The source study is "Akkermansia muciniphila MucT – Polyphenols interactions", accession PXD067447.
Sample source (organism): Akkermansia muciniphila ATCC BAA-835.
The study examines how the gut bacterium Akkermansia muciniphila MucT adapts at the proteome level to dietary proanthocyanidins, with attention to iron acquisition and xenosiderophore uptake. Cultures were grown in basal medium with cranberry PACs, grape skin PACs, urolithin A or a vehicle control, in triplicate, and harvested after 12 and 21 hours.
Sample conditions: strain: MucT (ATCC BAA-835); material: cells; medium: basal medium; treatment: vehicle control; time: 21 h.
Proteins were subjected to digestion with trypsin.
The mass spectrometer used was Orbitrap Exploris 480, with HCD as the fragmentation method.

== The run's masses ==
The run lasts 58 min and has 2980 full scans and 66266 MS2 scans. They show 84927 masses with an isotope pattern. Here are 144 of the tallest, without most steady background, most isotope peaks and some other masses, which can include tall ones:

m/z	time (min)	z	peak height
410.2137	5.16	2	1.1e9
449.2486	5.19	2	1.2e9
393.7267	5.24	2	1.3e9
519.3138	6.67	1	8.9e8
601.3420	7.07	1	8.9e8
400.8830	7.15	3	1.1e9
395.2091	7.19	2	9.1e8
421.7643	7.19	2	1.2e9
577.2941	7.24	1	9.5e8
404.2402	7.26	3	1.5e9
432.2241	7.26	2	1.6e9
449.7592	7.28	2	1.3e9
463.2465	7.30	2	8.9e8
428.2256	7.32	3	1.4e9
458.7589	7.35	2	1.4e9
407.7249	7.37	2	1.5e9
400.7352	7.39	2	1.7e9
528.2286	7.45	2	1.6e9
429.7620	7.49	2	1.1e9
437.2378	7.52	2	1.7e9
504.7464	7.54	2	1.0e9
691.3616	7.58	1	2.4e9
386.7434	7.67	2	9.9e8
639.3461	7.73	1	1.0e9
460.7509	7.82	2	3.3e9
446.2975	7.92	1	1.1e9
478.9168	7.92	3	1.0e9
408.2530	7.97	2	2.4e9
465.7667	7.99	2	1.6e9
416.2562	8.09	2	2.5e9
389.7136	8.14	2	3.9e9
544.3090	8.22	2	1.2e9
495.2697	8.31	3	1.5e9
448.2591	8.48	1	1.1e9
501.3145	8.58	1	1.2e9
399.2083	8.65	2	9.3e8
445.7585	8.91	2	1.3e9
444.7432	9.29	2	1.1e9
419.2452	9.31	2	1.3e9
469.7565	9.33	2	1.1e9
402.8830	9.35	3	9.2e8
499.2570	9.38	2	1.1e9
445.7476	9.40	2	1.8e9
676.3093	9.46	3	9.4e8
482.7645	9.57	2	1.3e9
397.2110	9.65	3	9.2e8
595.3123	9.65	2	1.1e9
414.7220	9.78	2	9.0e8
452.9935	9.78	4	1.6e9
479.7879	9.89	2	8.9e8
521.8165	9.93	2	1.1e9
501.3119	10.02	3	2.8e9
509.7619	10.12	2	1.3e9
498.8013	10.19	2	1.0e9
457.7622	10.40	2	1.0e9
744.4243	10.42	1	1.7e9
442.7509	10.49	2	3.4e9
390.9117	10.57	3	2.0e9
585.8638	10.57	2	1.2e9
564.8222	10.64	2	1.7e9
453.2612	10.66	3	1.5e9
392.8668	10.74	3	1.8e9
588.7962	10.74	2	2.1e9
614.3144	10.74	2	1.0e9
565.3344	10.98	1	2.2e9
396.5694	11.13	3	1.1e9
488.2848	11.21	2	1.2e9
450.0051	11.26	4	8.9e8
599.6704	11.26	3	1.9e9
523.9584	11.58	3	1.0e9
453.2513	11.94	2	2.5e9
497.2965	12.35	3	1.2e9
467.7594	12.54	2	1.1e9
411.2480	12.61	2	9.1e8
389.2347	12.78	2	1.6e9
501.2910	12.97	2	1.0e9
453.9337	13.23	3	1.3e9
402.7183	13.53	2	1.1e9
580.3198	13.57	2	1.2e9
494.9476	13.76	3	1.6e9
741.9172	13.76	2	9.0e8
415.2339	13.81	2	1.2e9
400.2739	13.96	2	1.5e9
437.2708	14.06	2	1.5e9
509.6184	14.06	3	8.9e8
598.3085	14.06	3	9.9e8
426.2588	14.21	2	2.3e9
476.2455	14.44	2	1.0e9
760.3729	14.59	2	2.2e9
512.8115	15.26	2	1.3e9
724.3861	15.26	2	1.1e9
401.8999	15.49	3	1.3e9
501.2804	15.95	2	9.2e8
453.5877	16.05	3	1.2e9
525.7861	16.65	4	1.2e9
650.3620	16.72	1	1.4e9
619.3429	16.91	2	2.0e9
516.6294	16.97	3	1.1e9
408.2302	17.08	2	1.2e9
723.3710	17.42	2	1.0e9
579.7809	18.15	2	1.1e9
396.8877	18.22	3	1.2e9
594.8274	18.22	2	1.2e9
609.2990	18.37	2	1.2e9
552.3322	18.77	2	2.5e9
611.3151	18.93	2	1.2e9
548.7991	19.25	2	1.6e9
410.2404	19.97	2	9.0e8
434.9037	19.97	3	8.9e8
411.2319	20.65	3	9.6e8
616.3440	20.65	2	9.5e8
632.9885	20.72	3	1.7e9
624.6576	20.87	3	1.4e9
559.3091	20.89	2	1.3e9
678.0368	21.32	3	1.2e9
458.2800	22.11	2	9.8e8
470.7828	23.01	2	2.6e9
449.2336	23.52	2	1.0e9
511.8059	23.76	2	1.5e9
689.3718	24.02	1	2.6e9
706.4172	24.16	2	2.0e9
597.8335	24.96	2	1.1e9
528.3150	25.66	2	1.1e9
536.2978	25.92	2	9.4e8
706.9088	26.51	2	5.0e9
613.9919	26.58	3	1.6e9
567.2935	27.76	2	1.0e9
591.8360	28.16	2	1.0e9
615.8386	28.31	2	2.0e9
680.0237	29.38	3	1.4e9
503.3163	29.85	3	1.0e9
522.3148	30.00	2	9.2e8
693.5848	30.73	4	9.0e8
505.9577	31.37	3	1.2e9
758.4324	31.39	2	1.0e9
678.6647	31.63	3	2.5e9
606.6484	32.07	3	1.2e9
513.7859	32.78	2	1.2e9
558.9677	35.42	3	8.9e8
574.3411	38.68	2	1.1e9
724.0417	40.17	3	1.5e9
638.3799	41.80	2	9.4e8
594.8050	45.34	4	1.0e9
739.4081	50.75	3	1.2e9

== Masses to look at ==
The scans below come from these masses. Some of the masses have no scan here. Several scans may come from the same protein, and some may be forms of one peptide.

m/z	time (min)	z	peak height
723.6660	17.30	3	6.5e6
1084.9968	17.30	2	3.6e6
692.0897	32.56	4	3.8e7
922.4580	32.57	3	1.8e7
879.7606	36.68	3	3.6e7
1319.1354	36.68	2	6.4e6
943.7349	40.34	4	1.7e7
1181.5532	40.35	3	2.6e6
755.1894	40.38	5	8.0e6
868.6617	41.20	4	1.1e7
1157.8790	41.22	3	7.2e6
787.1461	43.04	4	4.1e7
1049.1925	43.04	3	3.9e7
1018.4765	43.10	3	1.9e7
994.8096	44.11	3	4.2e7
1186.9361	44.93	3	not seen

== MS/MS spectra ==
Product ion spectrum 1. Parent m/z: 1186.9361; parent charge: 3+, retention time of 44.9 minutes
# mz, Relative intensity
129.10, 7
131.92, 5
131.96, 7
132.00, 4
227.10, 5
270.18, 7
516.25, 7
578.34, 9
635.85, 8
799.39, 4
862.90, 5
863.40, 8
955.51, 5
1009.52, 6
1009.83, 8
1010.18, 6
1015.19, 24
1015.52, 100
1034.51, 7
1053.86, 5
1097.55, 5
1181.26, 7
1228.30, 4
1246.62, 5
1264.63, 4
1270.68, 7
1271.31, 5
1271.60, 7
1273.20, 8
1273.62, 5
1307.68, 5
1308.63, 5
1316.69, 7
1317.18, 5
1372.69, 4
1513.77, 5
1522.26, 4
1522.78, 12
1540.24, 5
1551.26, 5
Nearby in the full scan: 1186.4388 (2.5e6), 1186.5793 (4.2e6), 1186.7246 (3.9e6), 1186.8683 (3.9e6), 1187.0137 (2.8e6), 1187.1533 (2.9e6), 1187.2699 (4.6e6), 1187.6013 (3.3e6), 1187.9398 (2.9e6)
Best hit: VGLMDPWESPYYIILNANPDDRTPRVQVGSR
P(correct): 60%
Alternative assignments: -
Fragment ions:
* 129.10 = a2
* 270.18 = b3
* 516.25 = b5
* 578.34 = y10++
* 635.85 = y11++
* 1181.26 = precursor-NH3+++
* 1271.60 = b22-H2O++
* 1307.68 = y23-NH3++
* 1513.77 = y26-NH3++
* 1522.26 = y26++
* 1522.78 = y26++ M+1

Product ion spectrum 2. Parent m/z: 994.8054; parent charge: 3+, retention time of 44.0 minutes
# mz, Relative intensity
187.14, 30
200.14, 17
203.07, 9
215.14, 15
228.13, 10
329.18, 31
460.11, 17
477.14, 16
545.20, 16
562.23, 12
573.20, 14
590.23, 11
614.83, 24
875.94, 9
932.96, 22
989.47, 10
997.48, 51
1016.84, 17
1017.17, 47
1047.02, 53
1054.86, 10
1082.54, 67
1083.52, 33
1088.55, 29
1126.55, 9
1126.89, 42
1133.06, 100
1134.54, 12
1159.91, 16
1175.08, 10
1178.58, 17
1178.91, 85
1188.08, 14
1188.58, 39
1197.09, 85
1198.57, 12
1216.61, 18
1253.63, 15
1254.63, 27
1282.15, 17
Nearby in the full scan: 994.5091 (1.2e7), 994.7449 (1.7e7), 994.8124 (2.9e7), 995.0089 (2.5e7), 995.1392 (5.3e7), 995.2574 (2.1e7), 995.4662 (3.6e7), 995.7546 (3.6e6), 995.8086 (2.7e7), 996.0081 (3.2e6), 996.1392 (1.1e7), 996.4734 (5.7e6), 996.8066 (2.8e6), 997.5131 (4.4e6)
Best hit: SDCNGLQTAVENYMLDNGRVPVAWSSR
P(correct): 90%
Alternative assignments: -
Fragment ions:
* 203.07 = b2
* 460.11 = b5-NH3
* 477.14 = b5
* 562.23 = a6
* 573.20 = b6-NH3
* 590.23 = b6
* 614.83 = y11++
* 875.94 = y15++
* 932.96 = y16++
* 997.48 = y17++
* 1047.02 = y18++
* 1082.54 = y19++
* 1133.06 = y20++
* 1188.08 = y21-H2O++
* 1188.58 = y21-NH3++
* 1197.09 = y21++
* 1253.63 = y22++
* 1282.15 = y23++

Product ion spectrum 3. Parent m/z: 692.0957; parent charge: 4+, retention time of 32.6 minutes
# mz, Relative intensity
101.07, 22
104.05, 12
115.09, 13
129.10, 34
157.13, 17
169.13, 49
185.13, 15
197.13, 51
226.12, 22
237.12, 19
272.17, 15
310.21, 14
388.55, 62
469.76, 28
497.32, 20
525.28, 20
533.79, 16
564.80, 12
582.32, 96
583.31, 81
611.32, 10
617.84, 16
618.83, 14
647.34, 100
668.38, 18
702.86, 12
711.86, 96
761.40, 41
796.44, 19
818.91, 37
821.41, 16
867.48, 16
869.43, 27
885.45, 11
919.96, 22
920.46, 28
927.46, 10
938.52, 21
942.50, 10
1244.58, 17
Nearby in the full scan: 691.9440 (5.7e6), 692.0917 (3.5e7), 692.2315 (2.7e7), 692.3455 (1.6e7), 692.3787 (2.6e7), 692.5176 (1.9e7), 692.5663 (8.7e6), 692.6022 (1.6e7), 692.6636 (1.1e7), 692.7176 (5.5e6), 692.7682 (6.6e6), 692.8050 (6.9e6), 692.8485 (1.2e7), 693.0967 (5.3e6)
Best hit: KTAYFNTTTTDVEGAPGLFFESRGR
P(correct): 90%
Alternative assignments: -
Fragment ions:
* 226.12 = internal GAP
* 583.31 = y10++
* 611.32 = b5
* 618.83 = y11++
* 647.34 = y12++
* 702.86 = y13-H2O++
* 711.86 = y13++
* 761.40 = y14++
* 818.91 = y15++
* 869.43 = y16++
* 919.96 = y17++
* 920.46 = y17++ M+1
* 927.46 = b8
* 1244.58 = b11

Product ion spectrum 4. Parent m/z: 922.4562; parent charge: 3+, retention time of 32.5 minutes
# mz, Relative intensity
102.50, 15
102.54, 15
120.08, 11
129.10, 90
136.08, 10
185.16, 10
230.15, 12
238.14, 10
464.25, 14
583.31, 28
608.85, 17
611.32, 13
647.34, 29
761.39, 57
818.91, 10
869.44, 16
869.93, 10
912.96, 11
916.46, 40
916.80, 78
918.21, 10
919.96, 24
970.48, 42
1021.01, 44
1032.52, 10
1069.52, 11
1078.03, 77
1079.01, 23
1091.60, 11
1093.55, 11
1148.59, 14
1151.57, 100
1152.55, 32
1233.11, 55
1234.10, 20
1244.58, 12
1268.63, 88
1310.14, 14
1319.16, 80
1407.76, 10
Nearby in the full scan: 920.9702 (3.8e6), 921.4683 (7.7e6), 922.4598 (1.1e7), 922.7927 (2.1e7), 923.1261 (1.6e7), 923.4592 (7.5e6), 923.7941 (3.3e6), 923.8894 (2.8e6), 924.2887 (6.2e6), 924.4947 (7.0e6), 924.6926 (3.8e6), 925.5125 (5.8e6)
Same neutral mass as scan 3, at another charge and at about the same time. Recurring here: scan 3's b5, b11, y10++, y12++, y14++, y15++, y16++ and y17++.
Best hit: KTAYFNTTTTDVEGAPGLFFESRGR
P(correct): 99%
Alternative assignments: -
Fragment ions:
* 120.08 = imm. F
* 136.08 = imm. Y
* 230.15 = b2
* 238.14 = y4++
* 464.25 = b4
* 583.31 = y10++
* 611.32 = b5
* 647.34 = y12++
* 761.39 = y14++
* 818.91 = y15++
* 869.44 = y16++
* 916.46 = precursor-H2O+++
* 916.80 = precursor-NH3+++
* 919.96 = y17++
* 970.48 = y18++
* 1021.01 = y19++
* 1069.52 = y20-NH3++
* 1078.03 = y20++
* 1148.59 = y10-NH3
* 1151.57 = y21++
* 1233.11 = y22++
* 1244.58 = b11
* 1268.63 = y23++
* 1310.14 = y24-H2O++
* 1319.16 = y24++

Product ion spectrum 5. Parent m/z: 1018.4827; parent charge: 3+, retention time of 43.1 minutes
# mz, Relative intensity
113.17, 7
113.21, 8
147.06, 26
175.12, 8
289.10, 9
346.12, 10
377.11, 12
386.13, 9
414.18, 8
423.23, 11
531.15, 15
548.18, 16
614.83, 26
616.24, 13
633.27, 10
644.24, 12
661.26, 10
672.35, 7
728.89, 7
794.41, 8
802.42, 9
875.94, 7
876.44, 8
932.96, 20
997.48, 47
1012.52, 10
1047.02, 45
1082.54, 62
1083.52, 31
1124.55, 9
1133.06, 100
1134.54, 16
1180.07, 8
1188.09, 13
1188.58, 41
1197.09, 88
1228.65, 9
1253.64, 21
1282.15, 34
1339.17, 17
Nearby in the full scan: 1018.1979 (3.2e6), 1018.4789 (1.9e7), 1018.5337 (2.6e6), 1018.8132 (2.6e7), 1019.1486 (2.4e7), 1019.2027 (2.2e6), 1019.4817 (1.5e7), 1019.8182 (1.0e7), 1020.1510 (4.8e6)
Relative to scan 2, the neutral mass is about 71.03 Da heavier. The peaks in common include that scan's y16++, y17++, y18++, y19++, y20++, y21++, y22++ and y23++. Shifted by that mass: that scan's b5 to 548.18, b6 to 661.26.
Best hit: SDC(pam)NGLQTAVENYMLDNGRVPVAWSSR
P(correct): 70%
Alternative assignments: -
Fragment ions:
* 175.12 = y1
* 289.10 = internal C(pam)N
* 346.12 = internal C(pam)NG
* 377.11 = b3
* 531.15 = b5-NH3
* 548.18 = b5
* 614.83 = y11++
* 633.27 = a6
* 644.24 = b6-NH3
* 661.26 = b6
* 672.35 = y12++
* 728.89 = y13++
* 794.41 = y14++
* 802.42 = y7
* 875.94 = y15++
* 876.44 = y15++ M+1
* 932.96 = y16++
* 997.48 = y17++
* 1047.02 = y18++
* 1082.54 = y19++
* 1124.55 = y20-NH3++
* 1133.06 = y20++
* 1188.09 = y21-H2O++
* 1188.58 = y21-NH3++
* 1197.09 = y21++
* 1228.65 = y11
* 1253.64 = y22++
* 1282.15 = y23++
* 1339.17 = y24++

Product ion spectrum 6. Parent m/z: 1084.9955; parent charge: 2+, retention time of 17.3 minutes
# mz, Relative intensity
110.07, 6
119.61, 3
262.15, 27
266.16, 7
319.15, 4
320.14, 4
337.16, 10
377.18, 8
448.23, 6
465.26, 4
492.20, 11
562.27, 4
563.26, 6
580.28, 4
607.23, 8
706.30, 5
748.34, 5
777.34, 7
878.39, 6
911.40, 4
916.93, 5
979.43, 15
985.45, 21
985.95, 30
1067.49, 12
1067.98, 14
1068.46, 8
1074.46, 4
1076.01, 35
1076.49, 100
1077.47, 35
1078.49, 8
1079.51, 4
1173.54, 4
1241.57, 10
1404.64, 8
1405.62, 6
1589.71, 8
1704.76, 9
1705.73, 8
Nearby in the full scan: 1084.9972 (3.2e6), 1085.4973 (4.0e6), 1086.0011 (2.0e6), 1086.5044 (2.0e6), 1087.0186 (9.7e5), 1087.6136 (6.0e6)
Best hit: QAHKDGQYYVTTAVDDDSR
P(correct): 99%
Alternative assignments: -
Fragment ions:
* 110.07 = imm. H
* 262.15 = y2
* 266.16 = internal HK
* 319.15 = b3-H2O
* 320.14 = b3-NH3
* 337.16 = b3
* 377.18 = y3
* 448.23 = b4-NH3
* 465.26 = b4
* 492.20 = y4
* 562.27 = b5-H2O
* 563.26 = b5-NH3
* 580.28 = b5
* 607.23 = y5
* 706.30 = y6
* 748.34 = b7-NH3
* 777.34 = y7
* 878.39 = y8
* 911.40 = b8-NH3
* 916.93 = y16++
* 979.43 = y9
* 985.45 = y17++
* 985.95 = y17++ M+1
* 1074.46 = b9-NH3
* 1076.49 = precursor-NH3++
* 1078.49 = y10
* 1173.54 = b10-NH3
* 1241.57 = y11
* 1404.64 = y12
* 1589.71 = y14
* 1704.76 = y15

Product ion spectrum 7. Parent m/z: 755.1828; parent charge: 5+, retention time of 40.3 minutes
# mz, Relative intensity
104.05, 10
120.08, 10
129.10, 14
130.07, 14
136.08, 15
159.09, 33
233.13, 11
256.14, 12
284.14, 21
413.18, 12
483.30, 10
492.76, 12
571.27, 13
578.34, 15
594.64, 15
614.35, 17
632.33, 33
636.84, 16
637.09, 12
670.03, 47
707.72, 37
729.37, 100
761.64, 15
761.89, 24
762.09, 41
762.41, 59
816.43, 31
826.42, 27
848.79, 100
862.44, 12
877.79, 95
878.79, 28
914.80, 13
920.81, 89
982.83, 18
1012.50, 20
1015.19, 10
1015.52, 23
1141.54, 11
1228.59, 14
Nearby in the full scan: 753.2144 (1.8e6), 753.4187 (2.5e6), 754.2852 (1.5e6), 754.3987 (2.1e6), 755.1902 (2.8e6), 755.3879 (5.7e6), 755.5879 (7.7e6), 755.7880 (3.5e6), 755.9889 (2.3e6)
Best hit: GRVGLMDPWESPYYIILNANPDDRTPRVQVGSR
P(correct): 90%
Alternative assignments: -
Fragment ions:
* 104.05 = imm. M
* 136.08 = imm. Y
* 159.09 = imm. W
* 256.14 = internal PW-CO
* 284.14 = internal PW
* 413.18 = internal PWE
* 483.30 = b5
* 571.27 = b10++
* 578.34 = y10++
* 594.64 = y16+++
* 614.35 = b6
* 632.33 = y17+++
* 670.03 = y18+++
* 707.72 = y19+++
* 729.37 = b7
* 816.43 = y21+++
* 826.42 = b8
* 848.79 = y22+++
* 877.79 = y23+++
* 920.81 = y24+++
* 982.83 = y25+++
* 1012.50 = b9
* 1015.19 = y26+++
* 1015.52 = y26+++ M+1
* 1141.54 = b10
* 1228.59 = b11

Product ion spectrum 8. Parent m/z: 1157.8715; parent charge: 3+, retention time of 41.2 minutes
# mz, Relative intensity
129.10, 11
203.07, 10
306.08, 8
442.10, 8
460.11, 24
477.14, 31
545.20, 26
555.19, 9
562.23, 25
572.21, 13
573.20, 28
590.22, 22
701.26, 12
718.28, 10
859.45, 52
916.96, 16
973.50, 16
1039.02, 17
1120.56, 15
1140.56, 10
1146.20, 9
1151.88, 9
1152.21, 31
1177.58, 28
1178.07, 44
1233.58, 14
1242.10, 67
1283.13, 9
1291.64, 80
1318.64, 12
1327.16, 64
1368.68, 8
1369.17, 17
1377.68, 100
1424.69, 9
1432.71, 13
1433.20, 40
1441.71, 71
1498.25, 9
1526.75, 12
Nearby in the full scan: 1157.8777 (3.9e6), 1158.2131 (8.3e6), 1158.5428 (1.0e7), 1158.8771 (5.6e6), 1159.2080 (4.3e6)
Against scan 2, the neutral mass is about 489.20 Da heavier. Recurring here: scan 2's b2, b5 and b6. Shifted by that mass, divided by the ion's charge: that scan's y11++ to 859.45 (y15++ here), y15++ to 1120.56 (y19++ here), y16++ to 1177.58 (y20++ here), y17++ to 1242.10 (y21++ here), y19++ to 1327.16 (y23++ here).
Best hit: SDCNGLQTAVENYMLDNGRVPVAWSSREMTK
P(correct): 99%
Alternative assignments: -
Fragment ions:
* 129.10 = y1-H2O
* 203.07 = b2
* 306.08 = b3
* 460.11 = b5-NH3
* 477.14 = b5
* 562.23 = a6
* 572.21 = b6-H2O
* 573.20 = b6-NH3
* 590.22 = b6
* 701.26 = b7-NH3
* 718.28 = b7
* 859.45 = y15++
* 916.96 = y16++
* 973.50 = y17++
* 1039.02 = y18++
* 1120.56 = y19++
* 1151.88 = precursor-H2O+++
* 1152.21 = precursor-NH3+++
* 1177.58 = y20++
* 1178.07 = y20++ M+1
* 1233.58 = y21-NH3++
* 1242.10 = y21++
* 1283.13 = y22-NH3++
* 1291.64 = y11
* 1318.64 = y23-NH3++
* 1327.16 = y23++
* 1368.68 = y24-H2O++
* 1369.17 = y24-NH3++
* 1377.68 = y24++
* 1432.71 = y25-H2O++
* 1433.20 = y25-NH3++
* 1441.71 = y25++
* 1498.25 = y26++
* 1526.75 = y27++

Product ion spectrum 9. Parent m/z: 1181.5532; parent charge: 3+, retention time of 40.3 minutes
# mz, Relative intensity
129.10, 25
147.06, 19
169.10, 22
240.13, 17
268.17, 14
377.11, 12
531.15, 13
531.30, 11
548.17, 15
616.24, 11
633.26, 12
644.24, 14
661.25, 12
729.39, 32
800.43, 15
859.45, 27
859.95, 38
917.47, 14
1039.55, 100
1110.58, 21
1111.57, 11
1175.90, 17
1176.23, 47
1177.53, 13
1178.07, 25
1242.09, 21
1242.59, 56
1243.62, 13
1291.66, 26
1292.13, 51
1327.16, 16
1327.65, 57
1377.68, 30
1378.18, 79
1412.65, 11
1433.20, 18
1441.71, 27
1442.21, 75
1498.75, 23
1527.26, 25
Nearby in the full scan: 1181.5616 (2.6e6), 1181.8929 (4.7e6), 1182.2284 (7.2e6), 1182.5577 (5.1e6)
Best hit: SDC(pam)NGLQTAVENYMLDNGRVPVAWSSREMTK
P(correct): 40%
Alternative assignments: -
Fragment ions:
* 129.10 = y1-H2O
* 268.17 = internal PVA
* 377.11 = b3
* 531.15 = b5-NH3
* 548.17 = b5
* 644.24 = b6-NH3
* 661.25 = b6
* 859.45 = y15++
* 859.95 = y15++ M+1
* 1175.90 = precursor-NH3+++
* 1176.23 = precursor-NH3+++ M+1
* 1242.09 = y21++
* 1242.59 = y21++ M+1
* 1291.66 = y11
* 1327.16 = y23++
* 1377.68 = y24++
* 1378.18 = y24++ M+1
* 1433.20 = y25-NH3++
* 1441.71 = y25++
* 1442.21 = y25++ M+1

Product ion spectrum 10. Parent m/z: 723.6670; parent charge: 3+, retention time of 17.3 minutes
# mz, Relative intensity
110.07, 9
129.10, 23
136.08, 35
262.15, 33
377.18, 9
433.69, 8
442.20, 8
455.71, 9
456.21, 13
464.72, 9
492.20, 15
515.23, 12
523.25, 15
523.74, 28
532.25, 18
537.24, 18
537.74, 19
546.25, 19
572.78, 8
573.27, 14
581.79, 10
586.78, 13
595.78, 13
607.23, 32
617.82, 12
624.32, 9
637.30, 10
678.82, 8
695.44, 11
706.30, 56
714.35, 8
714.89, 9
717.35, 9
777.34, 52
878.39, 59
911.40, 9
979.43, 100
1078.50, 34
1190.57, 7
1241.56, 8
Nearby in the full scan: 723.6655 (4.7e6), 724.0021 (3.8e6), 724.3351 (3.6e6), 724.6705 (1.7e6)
The same neutral mass as scan 6, in a different charge state and at about the same time. Shared peaks include scan 6's y4, y5, y6, y7, y8, y9, y10 and y11.
Best hit: QAHKDGQYYVTTAVDDDSR
P(correct): 99%
Alternative assignments: -
Fragment ions:
* 110.07 = imm. H
* 136.08 = imm. Y
* 262.15 = y2
* 377.18 = y3
* 455.71 = b8-H2O++
* 456.21 = b8-NH3++
* 464.72 = b8++
* 492.20 = y4
* 537.24 = b9-H2O++
* 537.74 = b9-NH3++
* 546.25 = b9++
* 586.78 = b10-H2O++
* 595.78 = b10++
* 607.23 = y5
* 637.30 = b6
* 706.30 = y6
* 777.34 = y7
* 878.39 = y8
* 911.40 = b8-NH3
* 979.43 = y9
* 1078.50 = y10
* 1190.57 = b10
* 1241.56 = y11

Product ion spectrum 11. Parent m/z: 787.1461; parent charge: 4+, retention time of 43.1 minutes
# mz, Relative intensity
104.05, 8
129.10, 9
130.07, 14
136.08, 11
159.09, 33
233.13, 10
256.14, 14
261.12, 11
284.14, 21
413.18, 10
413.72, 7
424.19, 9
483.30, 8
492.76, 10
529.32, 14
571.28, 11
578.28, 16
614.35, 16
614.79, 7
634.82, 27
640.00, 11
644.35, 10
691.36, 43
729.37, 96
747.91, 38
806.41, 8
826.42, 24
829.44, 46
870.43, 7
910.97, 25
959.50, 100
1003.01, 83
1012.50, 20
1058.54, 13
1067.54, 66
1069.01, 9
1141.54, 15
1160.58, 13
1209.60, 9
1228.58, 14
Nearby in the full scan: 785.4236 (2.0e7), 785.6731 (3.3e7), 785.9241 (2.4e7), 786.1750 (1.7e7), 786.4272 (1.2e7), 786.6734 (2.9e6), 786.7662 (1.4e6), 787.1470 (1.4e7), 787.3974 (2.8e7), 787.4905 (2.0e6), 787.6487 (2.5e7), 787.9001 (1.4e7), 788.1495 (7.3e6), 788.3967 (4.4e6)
Against scan 7, the neutral mass is about 626.32 Da lighter. The peaks in common include scan 7's b5, b6, b7, b8, b9, b10, b10++ and b11. Shifted by that mass, divided by the ion's charge: that scan's y22+++ to 640.00 (y16+++ here).
Best hit: GRVGLMDPWESPYYIILNANPDDRTPR
P(correct): 99%
Alternative assignments: -
Fragment ions:
* 104.05 = imm. M
* 136.08 = imm. Y
* 159.09 = imm. W
* 233.13 = internal PY-CO
* 256.14 = internal PW-CO
* 261.12 = internal PY
* 284.14 = internal PW
* 413.18 = internal PWE
* 413.72 = b8++
* 424.19 = internal PYY
* 483.30 = b5
* 529.32 = y4
* 571.28 = b10++
* 578.28 = y10++
* 614.35 = b6
* 614.79 = b11++
* 634.82 = y11++
* 640.00 = y16+++
* 644.35 = y5
* 691.36 = y12++
* 729.37 = b7
* 747.91 = y13++
* 826.42 = b8
* 829.44 = y14++
* 910.97 = y15++
* 959.50 = y16++
* 1003.01 = y17++
* 1012.50 = b9
* 1058.54 = y18-H2O++
* 1067.54 = y18++
* 1141.54 = b10
* 1160.58 = y19++
* 1228.58 = b11

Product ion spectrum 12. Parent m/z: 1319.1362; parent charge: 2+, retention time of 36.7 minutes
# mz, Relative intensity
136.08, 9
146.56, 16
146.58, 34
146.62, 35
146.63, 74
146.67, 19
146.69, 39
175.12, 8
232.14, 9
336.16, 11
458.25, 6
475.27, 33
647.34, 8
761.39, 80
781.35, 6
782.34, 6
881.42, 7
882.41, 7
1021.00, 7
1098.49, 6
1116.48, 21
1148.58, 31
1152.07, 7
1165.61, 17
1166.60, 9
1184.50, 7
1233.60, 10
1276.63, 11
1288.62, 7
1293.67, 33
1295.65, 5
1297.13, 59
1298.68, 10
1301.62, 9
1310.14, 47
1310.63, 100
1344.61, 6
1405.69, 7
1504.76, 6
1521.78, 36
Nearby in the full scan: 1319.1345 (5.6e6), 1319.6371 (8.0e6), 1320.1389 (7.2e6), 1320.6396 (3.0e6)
Against scan 4, this peptide measures about 128.09 Da lighter. Shared peaks include scan 4's y12++, y14++ and y19++. Shifted by that mass: that scan's b4 to 336.16 (b3 here), b11 to 1116.48 (b10 here).
Best hit: TAYFNTTTTDVEGAPGLFFESRGR
P(correct): 90%
Alternative assignments: -
Fragment ions:
* 136.08 = imm. Y
* 175.12 = y1
* 232.14 = y2
* 336.16 = b3
* 458.25 = y4-NH3
* 475.27 = y4
* 647.34 = y12++
* 761.39 = y14++
* 781.35 = b7-H2O
* 782.34 = b7-NH3
* 881.42 = y7-NH3
* 1021.00 = y19++
* 1116.48 = b10
* 1148.58 = y10-NH3
* 1165.61 = y10
* 1276.63 = y12-NH3
* 1293.67 = y12
* 1310.14 = precursor-H2O++
* 1310.63 = precursor-NH3++
* 1344.61 = b12
* 1405.69 = y13-NH3
* 1504.76 = y14-NH3
* 1521.78 = y14

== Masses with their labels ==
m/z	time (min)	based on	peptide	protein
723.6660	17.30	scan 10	QAHKDGQYYVTTAVDDDSR	Prepilin-type N-terminal cleavage/methylation domain-containing protein (B2UQ46)
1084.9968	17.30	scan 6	QAHKDGQYYVTTAVDDDSR	Prepilin-type N-terminal cleavage/methylation domain-containing protein (B2UQ46)
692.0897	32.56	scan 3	KTAYFNTTTTDVEGAPGLFFESRGR	Prepilin-type N-terminal cleavage/methylation domain-containing protein (B2UQ46)
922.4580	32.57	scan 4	KTAYFNTTTTDVEGAPGLFFESRGR	Prepilin-type N-terminal cleavage/methylation domain-containing protein (B2UQ46)
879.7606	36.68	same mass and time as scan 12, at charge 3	TAYFNTTTTDVEGAPGLFFESRGR	Prepilin-type N-terminal cleavage/methylation domain-containing protein (B2UQ46)
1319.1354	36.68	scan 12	TAYFNTTTTDVEGAPGLFFESRGR	Prepilin-type N-terminal cleavage/methylation domain-containing protein (B2UQ46)
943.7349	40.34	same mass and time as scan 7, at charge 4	GRVGLMDPWESPYYIILNANPDDRTPRVQVGSR	Prepilin-type N-terminal cleavage/methylation domain-containing protein (B2UQ46)
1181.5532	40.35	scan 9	SDC(pam)NGLQTAVENYMLDNGRVPVAWSSREMTK (only a guess)	Prepilin-type N-terminal cleavage/methylation domain-containing protein (B2UQ46), if the peptide is right
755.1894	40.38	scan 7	GRVGLMDPWESPYYIILNANPDDRTPRVQVGSR	Prepilin-type N-terminal cleavage/methylation domain-containing protein (B2UQ46)
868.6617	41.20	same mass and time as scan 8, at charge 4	SDCNGLQTAVENYMLDNGRVPVAWSSREMTK	Prepilin-type N-terminal cleavage/methylation domain-containing protein (B2UQ46)
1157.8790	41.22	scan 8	SDCNGLQTAVENYMLDNGRVPVAWSSREMTK	Prepilin-type N-terminal cleavage/methylation domain-containing protein (B2UQ46)
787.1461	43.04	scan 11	GRVGLMDPWESPYYIILNANPDDRTPR	Prepilin-type N-terminal cleavage/methylation domain-containing protein (B2UQ46)
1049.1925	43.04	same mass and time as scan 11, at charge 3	GRVGLMDPWESPYYIILNANPDDRTPR	Prepilin-type N-terminal cleavage/methylation domain-containing protein (B2UQ46)
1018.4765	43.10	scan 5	SDC(pam)NGLQTAVENYMLDNGRVPVAWSSR (uncertain)	Prepilin-type N-terminal cleavage/methylation domain-containing protein (B2UQ46), if the peptide is right
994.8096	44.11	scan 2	SDCNGLQTAVENYMLDNGRVPVAWSSR	Prepilin-type N-terminal cleavage/methylation domain-containing protein (B2UQ46)
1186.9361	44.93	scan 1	VGLMDPWESPYYIILNANPDDRTPRVQVGSR (uncertain)	Prepilin-type N-terminal cleavage/methylation domain-containing protein (B2UQ46), if the peptide is right

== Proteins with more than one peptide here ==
- Scans 2, 3, 4, 6, 7, 8, 10, 11 and 12: 7 peptides of Prepilin-type N-terminal cleavage/methylation domain-containing protein (Amuc_0745, B2UQ46). These scans cover residues 50-99 and 121-176 of its 213 residues. Scans 1, 5 and 9 may belong here too.